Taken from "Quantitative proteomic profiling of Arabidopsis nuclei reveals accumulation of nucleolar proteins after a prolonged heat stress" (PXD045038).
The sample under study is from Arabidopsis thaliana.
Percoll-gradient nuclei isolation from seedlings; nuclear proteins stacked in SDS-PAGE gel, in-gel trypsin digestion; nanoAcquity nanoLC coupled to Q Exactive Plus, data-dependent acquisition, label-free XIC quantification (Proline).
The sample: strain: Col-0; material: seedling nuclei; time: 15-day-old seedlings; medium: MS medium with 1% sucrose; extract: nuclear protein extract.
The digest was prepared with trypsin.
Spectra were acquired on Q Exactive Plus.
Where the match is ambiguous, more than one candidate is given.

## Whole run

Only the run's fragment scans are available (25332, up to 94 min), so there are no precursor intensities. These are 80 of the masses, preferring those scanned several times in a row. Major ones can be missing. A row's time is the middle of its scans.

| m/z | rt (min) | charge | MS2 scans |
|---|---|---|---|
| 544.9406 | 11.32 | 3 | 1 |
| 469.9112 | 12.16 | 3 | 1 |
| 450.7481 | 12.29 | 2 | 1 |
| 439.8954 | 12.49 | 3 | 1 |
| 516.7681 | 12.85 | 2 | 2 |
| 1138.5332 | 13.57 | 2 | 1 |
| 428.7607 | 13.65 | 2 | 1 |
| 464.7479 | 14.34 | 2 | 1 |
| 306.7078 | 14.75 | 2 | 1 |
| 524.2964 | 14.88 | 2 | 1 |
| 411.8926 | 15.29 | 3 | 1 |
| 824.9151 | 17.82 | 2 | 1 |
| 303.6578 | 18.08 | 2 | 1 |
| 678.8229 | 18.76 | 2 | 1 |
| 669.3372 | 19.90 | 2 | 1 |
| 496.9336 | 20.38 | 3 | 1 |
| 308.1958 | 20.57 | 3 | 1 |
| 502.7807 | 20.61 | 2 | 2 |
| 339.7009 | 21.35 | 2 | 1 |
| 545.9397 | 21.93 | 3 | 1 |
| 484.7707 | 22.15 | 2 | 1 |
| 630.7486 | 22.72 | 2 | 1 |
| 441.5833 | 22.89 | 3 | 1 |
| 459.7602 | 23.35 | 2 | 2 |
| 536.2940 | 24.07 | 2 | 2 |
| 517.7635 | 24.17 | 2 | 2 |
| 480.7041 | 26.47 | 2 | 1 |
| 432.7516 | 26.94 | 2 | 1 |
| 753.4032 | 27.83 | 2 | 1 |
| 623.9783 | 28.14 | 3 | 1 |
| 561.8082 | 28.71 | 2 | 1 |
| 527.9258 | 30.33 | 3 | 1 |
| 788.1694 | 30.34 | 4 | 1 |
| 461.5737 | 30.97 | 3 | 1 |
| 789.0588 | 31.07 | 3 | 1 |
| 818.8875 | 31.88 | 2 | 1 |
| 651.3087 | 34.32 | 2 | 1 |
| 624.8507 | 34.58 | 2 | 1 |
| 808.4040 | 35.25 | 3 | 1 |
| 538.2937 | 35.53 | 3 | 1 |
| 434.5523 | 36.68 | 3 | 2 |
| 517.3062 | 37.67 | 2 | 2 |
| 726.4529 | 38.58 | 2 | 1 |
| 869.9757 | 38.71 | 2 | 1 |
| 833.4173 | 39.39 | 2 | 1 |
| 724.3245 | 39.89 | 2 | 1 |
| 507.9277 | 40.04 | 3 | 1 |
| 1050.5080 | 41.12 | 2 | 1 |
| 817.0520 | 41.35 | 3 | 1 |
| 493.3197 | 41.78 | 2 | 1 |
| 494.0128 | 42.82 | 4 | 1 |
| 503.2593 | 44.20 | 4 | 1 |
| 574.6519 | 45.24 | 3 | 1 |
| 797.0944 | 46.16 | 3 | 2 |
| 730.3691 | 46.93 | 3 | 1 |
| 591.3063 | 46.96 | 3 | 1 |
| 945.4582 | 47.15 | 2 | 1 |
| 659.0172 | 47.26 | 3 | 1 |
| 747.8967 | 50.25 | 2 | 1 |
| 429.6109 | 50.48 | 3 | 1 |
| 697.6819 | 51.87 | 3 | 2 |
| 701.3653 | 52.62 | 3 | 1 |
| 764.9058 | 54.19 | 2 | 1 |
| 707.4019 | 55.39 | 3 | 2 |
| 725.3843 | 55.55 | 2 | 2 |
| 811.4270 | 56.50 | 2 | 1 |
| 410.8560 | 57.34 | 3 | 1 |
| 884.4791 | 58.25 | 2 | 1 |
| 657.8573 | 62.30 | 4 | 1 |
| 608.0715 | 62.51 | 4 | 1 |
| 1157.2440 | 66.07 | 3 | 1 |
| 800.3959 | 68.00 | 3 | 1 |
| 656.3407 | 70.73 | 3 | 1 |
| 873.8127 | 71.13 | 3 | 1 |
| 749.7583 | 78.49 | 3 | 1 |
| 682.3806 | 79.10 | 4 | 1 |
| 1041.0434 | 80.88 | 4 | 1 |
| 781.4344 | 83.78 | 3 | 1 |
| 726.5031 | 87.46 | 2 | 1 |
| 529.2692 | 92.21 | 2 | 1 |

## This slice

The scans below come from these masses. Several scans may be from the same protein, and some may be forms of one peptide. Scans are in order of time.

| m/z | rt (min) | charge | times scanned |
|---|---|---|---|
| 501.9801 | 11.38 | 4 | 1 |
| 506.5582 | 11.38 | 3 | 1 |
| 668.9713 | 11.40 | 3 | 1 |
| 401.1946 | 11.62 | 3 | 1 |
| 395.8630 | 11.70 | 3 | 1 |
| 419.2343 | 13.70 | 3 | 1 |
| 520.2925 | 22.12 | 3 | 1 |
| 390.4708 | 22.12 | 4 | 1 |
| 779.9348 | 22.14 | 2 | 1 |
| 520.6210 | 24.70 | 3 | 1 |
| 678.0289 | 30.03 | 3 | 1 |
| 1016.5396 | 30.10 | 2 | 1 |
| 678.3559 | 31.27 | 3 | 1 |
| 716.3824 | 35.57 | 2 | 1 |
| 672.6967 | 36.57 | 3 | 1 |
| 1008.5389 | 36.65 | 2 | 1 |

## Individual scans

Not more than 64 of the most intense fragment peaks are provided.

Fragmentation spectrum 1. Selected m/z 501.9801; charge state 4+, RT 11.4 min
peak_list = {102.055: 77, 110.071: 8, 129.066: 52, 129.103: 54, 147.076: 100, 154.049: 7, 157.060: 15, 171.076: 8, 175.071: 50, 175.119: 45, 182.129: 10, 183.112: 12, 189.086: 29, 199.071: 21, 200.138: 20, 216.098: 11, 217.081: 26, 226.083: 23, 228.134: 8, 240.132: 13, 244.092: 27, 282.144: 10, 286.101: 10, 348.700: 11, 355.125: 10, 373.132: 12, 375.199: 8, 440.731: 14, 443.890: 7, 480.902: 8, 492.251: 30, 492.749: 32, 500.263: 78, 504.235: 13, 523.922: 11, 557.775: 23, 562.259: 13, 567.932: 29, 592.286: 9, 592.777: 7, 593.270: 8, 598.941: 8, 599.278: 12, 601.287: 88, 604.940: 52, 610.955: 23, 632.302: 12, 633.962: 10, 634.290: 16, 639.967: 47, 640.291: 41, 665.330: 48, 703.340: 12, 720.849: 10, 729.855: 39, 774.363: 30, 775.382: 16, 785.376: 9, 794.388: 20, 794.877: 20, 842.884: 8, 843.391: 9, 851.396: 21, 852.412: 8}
Peak labels: y1 +R = 175.119; y5^2 = 348.700; y7^2 +TW[+15.9949] = 500.263; y8^2 +D = 557.775; y9^2 +S = 601.287; y10^2 +K = 665.330; y10^3 = 443.890; y11^2 +E = 729.855; y12^2 +E = 794.388; y13^2 +N = 851.396; y13^3 = 567.932; y14^3 +E = 610.955; y15^3 +S = 639.967; b2 +SS = 175.071; y6-18^2 = 440.731; y9-18^2 = 592.286; y9-17^2 = 592.777; y11-18^2 = 720.849; y12-18^2 = 785.376; y13-17^2 = 842.884; b2-18 = 157.060; b3-18 = 286.101; a2 = 147.076; internal SE-28 = 189.086; internal SE-18 = 199.071; internal EN-28 = 216.098; internal SE = 217.081; internal EN-18 = 226.083; internal EN = 244.092; immonium E = 102.055; immonium H = 110.071; y13-17^2 13C = 843.391
Candidate: SSENEEKSDTW[+15.9949]HRVER 70%

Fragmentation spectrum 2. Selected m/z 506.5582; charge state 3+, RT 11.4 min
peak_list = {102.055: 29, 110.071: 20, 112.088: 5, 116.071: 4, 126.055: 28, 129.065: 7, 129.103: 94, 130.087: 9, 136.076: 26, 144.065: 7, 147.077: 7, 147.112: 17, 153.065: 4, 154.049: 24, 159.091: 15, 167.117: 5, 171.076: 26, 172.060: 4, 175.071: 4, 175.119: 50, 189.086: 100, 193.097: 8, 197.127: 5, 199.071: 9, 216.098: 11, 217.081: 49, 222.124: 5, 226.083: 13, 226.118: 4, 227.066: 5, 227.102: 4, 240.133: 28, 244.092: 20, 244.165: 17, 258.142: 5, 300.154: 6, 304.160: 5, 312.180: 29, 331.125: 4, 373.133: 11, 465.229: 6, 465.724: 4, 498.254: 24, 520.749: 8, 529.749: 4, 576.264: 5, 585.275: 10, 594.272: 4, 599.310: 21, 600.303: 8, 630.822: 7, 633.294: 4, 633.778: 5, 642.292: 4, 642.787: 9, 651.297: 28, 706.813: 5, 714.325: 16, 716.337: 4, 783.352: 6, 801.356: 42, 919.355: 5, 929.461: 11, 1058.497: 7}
Peak labels: y1 +R = 175.119; y2 +H = 312.180; y3 +W = 498.254; y4 +T = 599.310; y4^2 = 300.154; y5 +D = 714.325; y6 +S = 801.356; y7 +K = 929.461; y7^2 = 465.229; y8 +E = 1058.497; y8^2 = 529.749; y9^2 +E = 594.272; y10^2 +N = 651.297; b2 +SE = 217.081; b3 +N = 331.125; b8 = 919.355; y6-18 = 783.352; y8-18^2 = 520.749; y9-18^2 = 585.275; y10-18^2 = 642.292; y10-17^2 = 642.787; y11-18^2 = 706.813; b2-18 = 199.071; a2 = 189.086; internal EN-28 = 216.098; internal EN-18 = 226.083; internal EK-18 = 240.133; internal EN = 244.092; internal EK = 258.142; internal ENE = 373.133; immonium E = 102.055; immonium H = 110.071; immonium R-17 = 112.088; immonium W = 159.091
Candidate: SENEEKSDTWHR 99%

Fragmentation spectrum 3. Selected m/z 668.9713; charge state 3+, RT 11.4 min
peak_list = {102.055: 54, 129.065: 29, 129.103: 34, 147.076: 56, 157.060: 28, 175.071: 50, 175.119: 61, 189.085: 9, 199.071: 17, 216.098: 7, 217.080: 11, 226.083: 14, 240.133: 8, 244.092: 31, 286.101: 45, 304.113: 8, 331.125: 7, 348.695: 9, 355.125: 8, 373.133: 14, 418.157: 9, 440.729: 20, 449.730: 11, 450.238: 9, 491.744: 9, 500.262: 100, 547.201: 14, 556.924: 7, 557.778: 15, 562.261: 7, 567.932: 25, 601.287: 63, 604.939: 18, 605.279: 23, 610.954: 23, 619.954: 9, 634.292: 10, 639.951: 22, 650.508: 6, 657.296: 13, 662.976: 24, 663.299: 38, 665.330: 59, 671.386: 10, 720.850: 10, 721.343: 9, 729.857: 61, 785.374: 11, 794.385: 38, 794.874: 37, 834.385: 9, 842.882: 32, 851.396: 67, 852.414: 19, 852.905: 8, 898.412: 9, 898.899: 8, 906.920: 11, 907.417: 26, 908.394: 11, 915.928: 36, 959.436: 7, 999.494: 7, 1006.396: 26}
Peak labels: y1 +R = 175.119; y5^2 = 348.695; y6^2 +W[+15.9949] = 449.730; y7 +T = 999.494; y7^2 = 500.262; y8^2 +D = 557.778; y9^2 +S = 601.287; y10^2 +K = 665.330; y11^2 +E = 729.857; y12^2 +E = 794.385; y13^2 +N = 851.396; y13^3 = 567.932; y14^2 +E = 915.928; y14^3 = 610.954; y15^2 +S = 959.436; b2 +SS = 175.071; b3 +E = 304.113; b4 +N = 418.157; b5 +E = 547.201; b9 = 1006.396; y6-18^2 = 440.729; y7-17^2 = 491.744; y11-18^2 = 720.850; y11-17^2 = 721.343; y12-18^2 = 785.374; y13-17^2 = 842.882; y14-18^2 = 906.920; y14-17^2 = 907.417; b2-18 = 157.060; b3-18 = 286.101; a2 = 147.076; parent-18^3 = 662.976; parent-17^3 = 663.299; internal SE-28 = 189.085; internal SE-18 = 199.071; internal EN-28 = 216.098; internal SE = 217.080; internal EN-18 = 226.083; internal EN = 244.092; internal SEN = 331.125; internal ENE-18 = 355.125; internal ENE = 373.133; immonium E = 102.055
Candidate: SSENEEKSDTW[+15.9949]HRVER 75%; SSENEEKSDTWH[+15.9949]RVER 10%
Too few site-determining ions to place the modification firmly.

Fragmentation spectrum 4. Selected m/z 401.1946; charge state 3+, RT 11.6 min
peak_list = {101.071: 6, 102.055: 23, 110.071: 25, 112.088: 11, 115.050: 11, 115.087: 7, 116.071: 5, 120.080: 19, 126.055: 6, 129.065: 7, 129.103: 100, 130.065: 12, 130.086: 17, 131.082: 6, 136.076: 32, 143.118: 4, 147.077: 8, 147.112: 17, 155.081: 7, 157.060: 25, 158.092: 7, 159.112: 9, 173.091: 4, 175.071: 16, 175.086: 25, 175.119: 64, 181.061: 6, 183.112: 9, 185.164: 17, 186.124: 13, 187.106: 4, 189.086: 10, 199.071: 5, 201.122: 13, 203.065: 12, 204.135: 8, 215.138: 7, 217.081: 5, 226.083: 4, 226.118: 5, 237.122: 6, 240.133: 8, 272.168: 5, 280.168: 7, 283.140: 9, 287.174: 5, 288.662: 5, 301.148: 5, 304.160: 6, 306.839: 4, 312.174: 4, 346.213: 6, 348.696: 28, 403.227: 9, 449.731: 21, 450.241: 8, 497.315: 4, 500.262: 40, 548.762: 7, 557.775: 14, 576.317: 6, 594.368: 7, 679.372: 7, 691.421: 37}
Peak labels: y1 +R = 175.119; y2 +E = 304.160; y3 +V = 403.227; y4^2 +R = 280.168; y5^2 +H = 348.696; y6^2 +W[+15.9949] = 449.731; y7^2 +T = 500.262; y8^2 +D = 557.775; b2 +SD = 203.065; y1-17 = 158.092; y5-17 = 679.372; y8-18^2 = 548.762; a2 = 175.071; immonium E = 102.055; immonium H = 110.071; immonium R-17 = 112.088
Candidate: SDTW[+15.9949]HRVER 75%

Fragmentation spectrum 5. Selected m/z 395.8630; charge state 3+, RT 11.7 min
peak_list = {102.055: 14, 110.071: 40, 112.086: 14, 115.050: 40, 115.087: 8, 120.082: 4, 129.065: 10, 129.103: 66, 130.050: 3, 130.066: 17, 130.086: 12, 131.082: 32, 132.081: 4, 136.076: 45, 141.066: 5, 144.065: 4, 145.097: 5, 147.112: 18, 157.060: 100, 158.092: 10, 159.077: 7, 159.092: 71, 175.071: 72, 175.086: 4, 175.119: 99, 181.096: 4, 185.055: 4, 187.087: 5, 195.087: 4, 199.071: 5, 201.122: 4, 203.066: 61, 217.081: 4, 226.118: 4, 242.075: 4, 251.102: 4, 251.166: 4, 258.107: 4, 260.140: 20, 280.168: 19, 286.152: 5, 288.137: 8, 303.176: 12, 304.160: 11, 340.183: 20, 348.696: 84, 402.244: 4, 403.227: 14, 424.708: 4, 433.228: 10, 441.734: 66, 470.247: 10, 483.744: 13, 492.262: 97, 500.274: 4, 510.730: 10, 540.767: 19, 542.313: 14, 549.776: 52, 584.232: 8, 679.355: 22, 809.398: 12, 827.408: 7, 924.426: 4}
Peak labels: y1 +R = 175.119; y2 +E = 304.160; y3 +V = 403.227; y4^2 +R = 280.168; y5^2 +H = 348.696; y6^2 +W = 441.734; y7^2 +T = 492.262; y8^2 +D = 549.776; b2 +SD = 203.066; y1-17 = 158.092; y2-18 = 286.152; y4-17 = 542.313; y5-17 = 679.355; y5-17^2 = 340.183; y6-17^2 = 433.228; y7-17^2 = 483.744; y8-18^2 = 540.767; b2-18 = 185.055; a2 = 175.071; internal DT-18 = 199.071; internal DT = 217.081; immonium E = 102.055; immonium H = 110.071; immonium R-17 = 112.086; immonium W = 159.092
Candidate: SDTWHRVER 99%

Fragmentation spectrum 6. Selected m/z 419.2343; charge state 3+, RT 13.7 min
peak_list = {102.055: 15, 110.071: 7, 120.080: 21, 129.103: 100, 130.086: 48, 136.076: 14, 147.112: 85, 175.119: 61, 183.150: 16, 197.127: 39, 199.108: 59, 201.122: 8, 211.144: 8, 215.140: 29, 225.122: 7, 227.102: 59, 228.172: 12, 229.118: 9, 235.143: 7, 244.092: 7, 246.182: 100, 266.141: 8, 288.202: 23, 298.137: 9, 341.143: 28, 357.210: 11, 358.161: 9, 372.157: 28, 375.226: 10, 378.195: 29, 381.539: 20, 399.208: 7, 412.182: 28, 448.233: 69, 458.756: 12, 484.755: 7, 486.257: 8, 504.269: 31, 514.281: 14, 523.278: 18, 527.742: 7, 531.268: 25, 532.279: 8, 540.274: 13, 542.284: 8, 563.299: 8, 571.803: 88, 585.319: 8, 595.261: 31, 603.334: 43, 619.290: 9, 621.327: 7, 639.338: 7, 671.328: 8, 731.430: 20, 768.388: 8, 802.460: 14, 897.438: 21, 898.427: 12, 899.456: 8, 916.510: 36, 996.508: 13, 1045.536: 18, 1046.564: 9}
Peak labels: y1 +K = 147.112; y2 +V = 246.182; y3 +E = 375.226; y4 +E = 504.269; y5 +V = 603.334; y6 +K = 731.430; y7 +A = 802.460; y8 +N = 916.510; y8^2 = 458.756; y9 +E = 1045.536; y9^2 = 523.278; y10^2 +P = 571.803; y10^3 = 381.539; b2 +LP = 211.144; y1-18 = 129.103; y1-17 = 130.086; y2-18 = 228.172; y3-18 = 357.210; y4-18 = 486.257; y5-18 = 585.319; y9-18^2 = 514.281; y10-17^2 = 563.299; a2 = 183.150; internal PEN = 341.143; internal VEE = 358.161; internal PENA = 412.182; internal PENAK = 540.274; immonium E = 102.055
Candidate: LPENAKVEEVK 99%

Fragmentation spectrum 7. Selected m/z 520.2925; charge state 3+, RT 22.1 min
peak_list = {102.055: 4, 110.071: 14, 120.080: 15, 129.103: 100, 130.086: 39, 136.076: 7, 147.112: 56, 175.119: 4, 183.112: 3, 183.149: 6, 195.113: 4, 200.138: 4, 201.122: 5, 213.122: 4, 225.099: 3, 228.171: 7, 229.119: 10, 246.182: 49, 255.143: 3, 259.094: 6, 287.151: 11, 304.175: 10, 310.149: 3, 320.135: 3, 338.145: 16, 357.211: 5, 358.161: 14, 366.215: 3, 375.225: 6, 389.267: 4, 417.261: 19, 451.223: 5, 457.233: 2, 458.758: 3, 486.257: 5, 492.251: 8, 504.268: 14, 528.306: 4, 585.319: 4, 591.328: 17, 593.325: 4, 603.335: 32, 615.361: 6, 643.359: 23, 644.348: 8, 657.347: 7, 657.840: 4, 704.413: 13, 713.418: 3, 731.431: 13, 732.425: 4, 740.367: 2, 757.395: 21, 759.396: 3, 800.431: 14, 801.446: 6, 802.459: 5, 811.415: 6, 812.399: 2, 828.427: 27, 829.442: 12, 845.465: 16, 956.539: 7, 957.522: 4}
Against scan 6, the neutral mass is about 303.17 Da heavier. Shared peaks include scan 6's y1, y2, y3, y4, y5, y6, y7 and y8^2.
Peak labels: y1 +K = 147.112; y2 +V = 246.182; y3 +E = 375.225; y4 +E = 504.268; y5 +V = 603.335; y6 +K = 731.431; y6^2 = 366.215; y7 +A = 802.459; y8^2 +N = 458.758; b2 +FR = 304.175; b3 +L = 417.261; b5 +PE = 643.359; b6 +N = 757.395; b7 +A = 828.427; b8 +K = 956.539; b9^2 +V = 528.306; b11^2 +EE = 657.347; y1-18 = 129.103; y1-17 = 130.086; y2-18 = 228.171; y3-18 = 357.211; y4-18 = 486.257; y5-18 = 585.319; y6-18 = 713.418; b2-17 = 287.151; b6-17 = 740.367; b7-17 = 811.415; a3 = 389.267; a5 = 615.361; internal AK = 200.138; internal VE-28 = 201.122; internal VE = 229.119; internal EE = 259.094; internal VEE = 358.161; immonium E = 102.055; immonium F = 120.080
Candidate: FRLPENAKVEEVK 99%

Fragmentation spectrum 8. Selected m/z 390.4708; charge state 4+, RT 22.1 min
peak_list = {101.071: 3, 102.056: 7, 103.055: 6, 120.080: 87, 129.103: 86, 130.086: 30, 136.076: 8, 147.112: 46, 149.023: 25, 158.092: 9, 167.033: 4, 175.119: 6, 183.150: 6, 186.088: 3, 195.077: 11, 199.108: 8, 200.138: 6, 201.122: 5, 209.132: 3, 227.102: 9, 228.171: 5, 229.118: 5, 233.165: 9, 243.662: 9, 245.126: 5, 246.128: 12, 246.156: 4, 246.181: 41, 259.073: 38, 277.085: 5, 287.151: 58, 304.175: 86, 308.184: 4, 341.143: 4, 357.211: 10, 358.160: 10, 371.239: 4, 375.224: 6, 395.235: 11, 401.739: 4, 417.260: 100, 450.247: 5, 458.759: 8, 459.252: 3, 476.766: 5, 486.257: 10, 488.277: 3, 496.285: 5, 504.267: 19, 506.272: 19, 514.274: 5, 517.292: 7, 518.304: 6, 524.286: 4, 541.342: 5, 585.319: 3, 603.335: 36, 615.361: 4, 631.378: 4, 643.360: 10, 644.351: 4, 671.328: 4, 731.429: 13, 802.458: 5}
The same neutral mass as scan 7, at another charge and at about the same time. Recurring here: scan 7's y1, y2, y3, y4, y5, y6, y7 and y8^2.
Peak labels: y1 +K = 147.112; y2 +V = 246.181; y3 +E = 375.224; y4 +E = 504.267; y5 +V = 603.335; y6 +K = 731.429; y7 +A = 802.458; y7^2 = 401.739; y8^2 +N = 458.759; b2 +FR = 304.175; b3 +L = 417.260; b3^2 = 209.132; b5 +PE = 643.360; y1-18 = 129.103; y1-17 = 130.086; y2-18 = 228.171; y3-18 = 357.211; y4-18 = 486.257; y5-18 = 585.319; y8-17^2 = 450.247; y9-18^2 = 514.274; b2-17 = 287.151; a5 = 615.361; internal NA-28 = 158.092; internal NA = 186.088; internal PE-28 = 199.108; internal AK = 200.138; internal VE-28 = 201.122; internal PE = 227.102; internal VE = 229.118; internal PEN = 341.143; internal VEE = 358.160; internal RLPE = 496.285; immonium E = 102.056; immonium F = 120.080
Candidate: FRLPENAKVEEVK 99%

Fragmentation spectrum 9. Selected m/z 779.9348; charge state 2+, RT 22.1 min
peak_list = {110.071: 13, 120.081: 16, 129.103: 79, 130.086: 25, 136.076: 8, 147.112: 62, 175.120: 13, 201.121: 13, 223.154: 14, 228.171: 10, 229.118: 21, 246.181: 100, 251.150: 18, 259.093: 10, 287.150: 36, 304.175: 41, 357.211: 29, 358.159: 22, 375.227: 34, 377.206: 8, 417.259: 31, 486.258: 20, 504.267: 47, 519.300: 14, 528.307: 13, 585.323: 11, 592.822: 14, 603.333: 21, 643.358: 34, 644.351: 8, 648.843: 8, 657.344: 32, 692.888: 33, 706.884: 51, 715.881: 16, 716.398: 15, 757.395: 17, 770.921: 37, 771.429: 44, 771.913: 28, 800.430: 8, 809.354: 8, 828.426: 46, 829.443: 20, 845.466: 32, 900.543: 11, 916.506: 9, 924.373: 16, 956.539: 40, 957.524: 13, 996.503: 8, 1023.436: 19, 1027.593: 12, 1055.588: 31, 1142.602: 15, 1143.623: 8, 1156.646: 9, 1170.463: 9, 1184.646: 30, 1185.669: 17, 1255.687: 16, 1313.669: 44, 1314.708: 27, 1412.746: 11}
The same neutral mass as scan 7, in a different charge state and at about the same time. Recurring here: scan 7's b8, b9^2, b11^2, y1, y2, y3, y4 and y5.
Peak labels: y1 +K = 147.112; y2 +V = 246.181; y3 +E = 375.227; y4 +E = 504.267; y5 +V = 603.333; y8 +NAK = 916.506; y10 +PE = 1142.602; y11 +L = 1255.687; b2 +FR = 304.175; b3 +L = 417.259; b5 +PE = 643.358; b6 +N = 757.395; b7 +A = 828.426; b8 +K = 956.539; b9 +V = 1055.588; b9^2 = 528.307; b10 +E = 1184.646; b10^2 = 592.822; b11 +E = 1313.669; b11^2 = 657.344; b12 +V = 1412.746; b12^2 = 706.884; y1-18 = 129.103; y1-17 = 130.086; y2-18 = 228.171; y3-18 = 357.211; y4-18 = 486.258; y5-18 = 585.323; b2-17 = 287.150; b9-18^2 = 519.300; b11-17^2 = 648.843; a10 = 1156.646; parent-18^2 = 770.921; parent-17^2 = 771.429; internal VE-28 = 201.121; internal VE = 229.118; internal EE = 259.093; internal VEE = 358.159; immonium F = 120.081
Candidate: FRLPENAKVEEVK 99%

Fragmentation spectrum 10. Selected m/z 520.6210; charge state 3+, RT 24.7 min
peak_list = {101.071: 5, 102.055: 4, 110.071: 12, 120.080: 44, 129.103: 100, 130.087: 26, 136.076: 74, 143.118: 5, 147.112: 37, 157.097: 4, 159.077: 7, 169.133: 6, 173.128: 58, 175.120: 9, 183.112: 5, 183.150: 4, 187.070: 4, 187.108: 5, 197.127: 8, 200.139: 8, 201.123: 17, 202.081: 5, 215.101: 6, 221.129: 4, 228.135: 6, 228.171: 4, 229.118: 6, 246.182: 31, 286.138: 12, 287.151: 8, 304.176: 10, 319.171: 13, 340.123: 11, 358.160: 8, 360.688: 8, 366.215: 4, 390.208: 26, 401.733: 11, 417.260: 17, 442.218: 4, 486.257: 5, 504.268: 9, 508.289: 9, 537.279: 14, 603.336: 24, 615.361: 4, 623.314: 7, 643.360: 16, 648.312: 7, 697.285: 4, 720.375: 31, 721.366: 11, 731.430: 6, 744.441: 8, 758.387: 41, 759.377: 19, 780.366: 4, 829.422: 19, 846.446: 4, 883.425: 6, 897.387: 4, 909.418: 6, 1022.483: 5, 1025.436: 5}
Compared with scan 7, this peptide measures about 0.99 Da heavier. Recurring here: scan 7's b3, b5, y1, y2, y4, y5, y6 and y6^2. Shifted by that mass: that scan's b6 to 758.387, b7 to 829.422.
Peak labels: y1 +K = 147.112; y2 +V = 246.182; y4 +EE = 504.268; y5 +V = 603.336; y6 +K = 731.430; y6^2 = 366.215; y7^2 +A = 401.733; b2 +FR = 304.176; b3 +L = 417.260; b5 +PE = 643.360; b6 +N[+0.9840] = 758.387; b7 +A = 829.422; y1-18 = 129.103; y1-17 = 130.087; y2-18 = 228.171; y4-18 = 486.257; b2-17 = 287.151; a5 = 615.361; internal VEE = 358.160; immonium E = 102.055; immonium F = 120.080
Candidate: FRLPEN[+0.9840]AKVEEVK 99%

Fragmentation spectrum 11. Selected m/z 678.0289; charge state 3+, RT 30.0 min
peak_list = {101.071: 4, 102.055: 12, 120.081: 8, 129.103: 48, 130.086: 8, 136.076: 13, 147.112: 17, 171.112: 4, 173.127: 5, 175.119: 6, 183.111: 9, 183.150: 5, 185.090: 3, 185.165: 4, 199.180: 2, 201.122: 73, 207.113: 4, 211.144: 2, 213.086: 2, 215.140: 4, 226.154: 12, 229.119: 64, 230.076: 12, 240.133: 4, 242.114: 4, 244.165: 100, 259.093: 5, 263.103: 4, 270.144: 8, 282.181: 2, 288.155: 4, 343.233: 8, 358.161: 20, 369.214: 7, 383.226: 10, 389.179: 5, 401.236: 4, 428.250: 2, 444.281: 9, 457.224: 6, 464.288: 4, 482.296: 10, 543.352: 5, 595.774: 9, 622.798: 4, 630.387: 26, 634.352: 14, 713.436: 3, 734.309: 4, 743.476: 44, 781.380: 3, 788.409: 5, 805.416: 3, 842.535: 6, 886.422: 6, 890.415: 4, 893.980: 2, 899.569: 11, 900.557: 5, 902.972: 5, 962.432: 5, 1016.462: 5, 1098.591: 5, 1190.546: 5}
Peak labels: y1 +K = 147.112; y2 +P = 244.165; y3 +V = 343.233; y4 +T = 444.281; y5 +V = 543.352; y6 +S = 630.387; y7 +L = 743.476; y8 +V = 842.535; y9 +G = 899.569; y15^2 = 788.409; b2 +VE = 229.119; b3 +E = 358.161; b4 +V = 457.224; b8 = 890.415; b11 +ENG = 1190.546; b11^2 = 595.774; y1-18 = 129.103; y1-17 = 130.086; y2-18 = 226.154; y17-17^2 = 893.980; a2 = 201.122; internal EE = 259.093; internal SVT-18 = 270.144; internal SVT = 288.155; internal EVKA = 428.250; immonium E = 102.055
Candidate: VEEVKASM[+15.9949]ENGVLSVTVPK 99%

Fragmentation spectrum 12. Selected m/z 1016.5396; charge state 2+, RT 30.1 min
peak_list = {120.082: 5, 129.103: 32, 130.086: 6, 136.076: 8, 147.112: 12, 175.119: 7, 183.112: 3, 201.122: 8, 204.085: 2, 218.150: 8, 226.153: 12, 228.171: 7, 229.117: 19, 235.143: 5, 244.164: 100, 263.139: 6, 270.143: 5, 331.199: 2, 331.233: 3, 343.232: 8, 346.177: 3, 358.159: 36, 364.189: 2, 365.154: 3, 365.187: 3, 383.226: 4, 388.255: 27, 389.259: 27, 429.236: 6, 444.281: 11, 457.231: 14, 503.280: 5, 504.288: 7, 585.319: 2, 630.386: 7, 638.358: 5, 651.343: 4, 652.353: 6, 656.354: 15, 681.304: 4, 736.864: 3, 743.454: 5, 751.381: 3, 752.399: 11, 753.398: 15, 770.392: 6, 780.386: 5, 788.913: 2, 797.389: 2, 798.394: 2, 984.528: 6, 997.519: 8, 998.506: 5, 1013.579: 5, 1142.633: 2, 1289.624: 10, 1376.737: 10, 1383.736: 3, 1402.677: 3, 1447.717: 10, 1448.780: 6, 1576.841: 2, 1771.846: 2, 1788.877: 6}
The same neutral mass as scan 11, in a different charge state and at about the same time. Shared peaks include scan 11's b2, b3, b4, y1, y2, y3, y4 and y6.
Peak labels: y1 +K = 147.112; y2 +P = 244.164; y3 +V = 343.232; y4 +T = 444.281; y6 +SV = 630.386; y7 +L = 743.454; y10 +NGV = 1013.579; y11 +E = 1142.633; y14 +ASM[+15.9949] = 1447.717; b2 +VE = 229.117; b3 +E = 358.159; b4 +V = 457.231; b5 +K = 585.319; b6 +A = 656.354; b12 = 1289.624; b13 +L = 1402.677; b17 = 1788.877; y1-18 = 129.103; y1-17 = 130.086; y2-18 = 226.153; y14-64 = 1383.736; b6-18 = 638.358; b17-17 = 1771.846; a2 = 201.122; parent-64^2 = 984.528; internal VK = 228.171
Candidate: VEEVKASM[+15.9949]ENGVLSVTVPK 99%

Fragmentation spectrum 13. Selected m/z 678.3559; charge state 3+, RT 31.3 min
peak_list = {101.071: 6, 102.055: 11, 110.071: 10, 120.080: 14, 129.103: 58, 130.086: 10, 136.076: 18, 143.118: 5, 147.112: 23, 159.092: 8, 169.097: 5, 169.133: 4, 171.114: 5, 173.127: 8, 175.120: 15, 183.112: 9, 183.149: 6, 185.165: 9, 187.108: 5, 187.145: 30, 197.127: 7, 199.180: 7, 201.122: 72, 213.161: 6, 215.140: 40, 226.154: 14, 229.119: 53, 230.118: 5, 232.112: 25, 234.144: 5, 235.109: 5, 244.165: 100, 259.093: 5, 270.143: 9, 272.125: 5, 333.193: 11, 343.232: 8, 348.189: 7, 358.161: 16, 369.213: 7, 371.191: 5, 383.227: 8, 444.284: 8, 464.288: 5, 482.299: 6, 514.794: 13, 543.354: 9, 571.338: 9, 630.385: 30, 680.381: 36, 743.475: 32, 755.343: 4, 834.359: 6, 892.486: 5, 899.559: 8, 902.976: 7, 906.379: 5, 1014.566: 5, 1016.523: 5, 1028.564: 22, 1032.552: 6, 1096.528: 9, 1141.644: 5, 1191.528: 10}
Relative to scan 11, the neutral mass is about 0.98 Da heavier. Recurring here: that scan's y1, y2, y3, y4, y5, y6, y7 and y9. Shifted by that mass: that scan's b11 to 1191.528.
Peak labels: y1 +K = 147.112; y2 +P = 244.165; y3 +V = 343.232; y4 +T = 444.284; y5 +V = 543.354; y6 +S = 630.385; y7 +L = 743.475; y9 +GV = 899.559; y17^2 = 902.976; b2 +VE = 229.119; b3 +E = 358.161; b11 = 1191.528; y1-18 = 129.103; y1-17 = 130.086; y2-18 = 226.154; a2 = 201.122; internal SV-18 = 169.097; internal VP-28 = 169.133; internal VL-28 = 185.165; internal SV = 187.108; internal VP = 197.127; internal VL = 213.161; internal EE = 259.093; internal N[+0.9840]GV = 272.125; immonium E = 102.055
Candidate: VEEVKASM[+15.9949]EN[+0.9840]GVLSVTVPK 90%

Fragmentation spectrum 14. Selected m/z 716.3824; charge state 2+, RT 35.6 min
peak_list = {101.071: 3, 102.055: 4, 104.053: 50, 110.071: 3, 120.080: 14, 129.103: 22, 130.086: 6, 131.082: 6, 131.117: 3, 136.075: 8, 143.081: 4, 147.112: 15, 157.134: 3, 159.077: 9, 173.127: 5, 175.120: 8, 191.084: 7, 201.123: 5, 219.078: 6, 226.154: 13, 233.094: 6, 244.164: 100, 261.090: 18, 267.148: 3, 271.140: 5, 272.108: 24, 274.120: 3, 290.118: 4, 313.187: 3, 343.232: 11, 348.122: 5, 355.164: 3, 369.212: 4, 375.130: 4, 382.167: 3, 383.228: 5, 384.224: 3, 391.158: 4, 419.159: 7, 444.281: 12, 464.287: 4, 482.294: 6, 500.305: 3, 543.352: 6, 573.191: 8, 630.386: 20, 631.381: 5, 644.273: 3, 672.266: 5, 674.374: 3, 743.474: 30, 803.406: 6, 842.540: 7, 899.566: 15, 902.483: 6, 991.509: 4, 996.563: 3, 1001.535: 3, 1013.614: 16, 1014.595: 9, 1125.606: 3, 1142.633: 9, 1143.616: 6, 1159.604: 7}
Compared with scan 12, this peptide measures about 600.31 Da lighter. The peaks in common include scan 12's y1, y2, y3, y4, y6 and y11.
Peak labels: y1 +K = 147.112; y2 +P = 244.164; y3 +V = 343.232; y4 +T = 444.281; y5 +V = 543.352; y6 +S = 630.386; y7 +L = 743.474; y8 +V = 842.540; y9 +G = 899.566; y10 +N = 1013.614; y11 +E = 1142.633; b2 +AS = 159.077; b3 +M = 290.118; b4 +E = 419.159; y1-18 = 129.103; y1-17 = 130.086; y2-18 = 226.154; y10-17 = 996.563; y11-17 = 1125.606; b3-18 = 272.108; b6-17 = 573.191; b7-17 = 672.266; a2 = 131.082; internal LS-28 = 173.127; internal SM-28 = 191.084; internal LS = 201.123; internal SM = 219.078; internal ME = 261.090; internal NGV = 271.140; internal SME = 348.122; internal NGVL = 384.224; immonium E = 102.055; immonium M = 104.053
Candidate: ASMENGVLSVTVPK 99%

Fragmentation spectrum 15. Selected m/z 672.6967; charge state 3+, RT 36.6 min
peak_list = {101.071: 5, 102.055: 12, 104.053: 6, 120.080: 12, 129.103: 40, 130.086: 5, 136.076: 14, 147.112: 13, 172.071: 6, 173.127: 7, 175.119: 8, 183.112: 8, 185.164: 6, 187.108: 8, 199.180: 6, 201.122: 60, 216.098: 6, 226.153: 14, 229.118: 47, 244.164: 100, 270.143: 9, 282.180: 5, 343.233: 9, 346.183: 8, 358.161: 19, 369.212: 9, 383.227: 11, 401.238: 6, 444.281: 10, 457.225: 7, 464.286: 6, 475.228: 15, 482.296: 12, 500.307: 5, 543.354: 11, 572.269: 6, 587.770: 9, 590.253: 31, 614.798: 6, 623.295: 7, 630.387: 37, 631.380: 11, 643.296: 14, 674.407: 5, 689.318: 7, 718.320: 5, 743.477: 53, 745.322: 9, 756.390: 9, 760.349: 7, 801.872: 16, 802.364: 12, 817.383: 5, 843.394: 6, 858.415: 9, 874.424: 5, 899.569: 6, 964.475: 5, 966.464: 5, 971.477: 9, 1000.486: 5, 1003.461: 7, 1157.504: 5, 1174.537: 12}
Compared with scan 12, the neutral mass is about 16.00 Da lighter. The peaks in common include scan 12's b2, b3, b4, y1, y2, y3, y4 and y6.
Peak labels: y1 +K = 147.112; y2 +P = 244.164; y3 +V = 343.233; y4 +T = 444.281; y5 +V = 543.354; y6 +S = 630.387; y7 +L = 743.477; y9 +GV = 899.569; b2 +VE = 229.118; b3 +E = 358.161; b4 +V = 457.225; b8 = 874.424; b9 +E = 1003.461; b11 +NG = 1174.537; b11^2 = 587.770; y1-18 = 129.103; y1-17 = 130.086; y2-18 = 226.153; b11-17 = 1157.504; a2 = 201.122; internal NG = 172.071; internal SV = 187.108; internal LSVT = 401.238; immonium E = 102.055; immonium M = 104.053
Candidate: VEEVKASMENGVLSVTVPK 99%

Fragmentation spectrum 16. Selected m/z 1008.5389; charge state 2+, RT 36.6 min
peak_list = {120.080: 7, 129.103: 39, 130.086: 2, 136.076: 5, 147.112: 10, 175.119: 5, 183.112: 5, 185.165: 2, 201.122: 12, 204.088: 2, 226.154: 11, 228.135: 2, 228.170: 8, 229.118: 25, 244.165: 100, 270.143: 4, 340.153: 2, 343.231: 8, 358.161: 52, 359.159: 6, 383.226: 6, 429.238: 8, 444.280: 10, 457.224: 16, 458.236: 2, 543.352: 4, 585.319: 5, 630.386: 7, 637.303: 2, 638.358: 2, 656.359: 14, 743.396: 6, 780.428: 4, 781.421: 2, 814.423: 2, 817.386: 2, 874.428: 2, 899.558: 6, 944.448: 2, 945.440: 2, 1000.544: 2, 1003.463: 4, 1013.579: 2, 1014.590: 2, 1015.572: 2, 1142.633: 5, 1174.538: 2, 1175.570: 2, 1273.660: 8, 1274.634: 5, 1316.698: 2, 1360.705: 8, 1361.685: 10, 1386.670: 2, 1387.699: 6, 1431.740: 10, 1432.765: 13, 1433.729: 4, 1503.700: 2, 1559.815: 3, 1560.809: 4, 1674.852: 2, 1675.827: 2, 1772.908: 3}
Same neutral mass as scan 15, at another charge and at about the same time. Shared peaks include scan 15's b11, y1, y2, y3, y4, y5, y6 and y9.
Peak labels: y1 +K = 147.112; y2 +P = 244.165; y3 +V = 343.231; y4 +T = 444.280; y5 +V = 543.352; y6 +S = 630.386; y9 +GVL = 899.558; y10 +N = 1013.579; y11 +E = 1142.633; y12 +M = 1273.660; y13 +S = 1360.705; y14 +A = 1431.740; y15 +K = 1559.815; y15^2 = 780.428; b2 +VE = 229.118; b3 +E = 358.161; b4 +V = 457.224; b5 +K = 585.319; b6 +A = 656.359; b7 +S = 743.396; b8 +M = 874.428; b9 +E = 1003.463; b11 +NG = 1174.538; b12^2 +V = 637.303; b13 +L = 1386.670; b17 = 1772.908; y1-18 = 129.103; y1-17 = 130.086; y2-18 = 226.154; b3-18 = 340.153; b6-18 = 638.358; a2 = 201.122; internal VK = 228.170; y10 13C = 1014.590; y15 13C = 1560.809
Candidate: VEEVKASMENGVLSVTVPK 99%

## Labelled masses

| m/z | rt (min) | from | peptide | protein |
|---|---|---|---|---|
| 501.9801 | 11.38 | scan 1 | SSENEEKSDTW[+15.9949]HRVER (uncertain) | HSP17.4A, if the peptide is right |
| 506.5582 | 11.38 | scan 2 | SENEEKSDTWHR | HSP17.4A |
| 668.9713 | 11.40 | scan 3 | SSENEEKSDTW[+15.9949]HRVER (site uncertain) | HSP17.4A |
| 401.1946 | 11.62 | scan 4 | SDTW[+15.9949]HRVER (uncertain) | HSP17.4A, if the peptide is right |
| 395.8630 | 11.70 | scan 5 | SDTWHRVER | HSP17.4A |
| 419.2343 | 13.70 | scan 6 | LPENAKVEEVK | HSP17.4A |
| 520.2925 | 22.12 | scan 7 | FRLPENAKVEEVK | HSP17.4A |
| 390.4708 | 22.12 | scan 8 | FRLPENAKVEEVK | HSP17.4A |
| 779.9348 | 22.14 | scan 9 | FRLPENAKVEEVK | HSP17.4A |
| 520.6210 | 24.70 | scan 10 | FRLPEN[+0.9840]AKVEEVK | HSP17.4A |
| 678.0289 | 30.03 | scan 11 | VEEVKASM[+15.9949]ENGVLSVTVPK | HSP17.4A |
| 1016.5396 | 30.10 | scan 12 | VEEVKASM[+15.9949]ENGVLSVTVPK | HSP17.4A |
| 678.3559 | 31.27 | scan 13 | VEEVKASM[+15.9949]EN[+0.9840]GVLSVTVPK | HSP17.4A |
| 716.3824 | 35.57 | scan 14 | ASMENGVLSVTVPK | HSP17.4A (or a close relative) |
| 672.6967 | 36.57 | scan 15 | VEEVKASMENGVLSVTVPK | HSP17.4A |
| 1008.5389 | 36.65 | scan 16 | VEEVKASMENGVLSVTVPK | HSP17.4A |

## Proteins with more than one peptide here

- Scans 2, 3, 5, 6, 7, 8, 9, 10, 11, 12, 13, 14, 15 and 16: 7 peptides of 17.4 kDa class I heat shock protein (HSP17.4A, P19036). These scans cover residues 91-106 and 115-141 of its 156 residues. 1 of the peptides could also come from a close relative. Scans 1 and 4 may belong here too.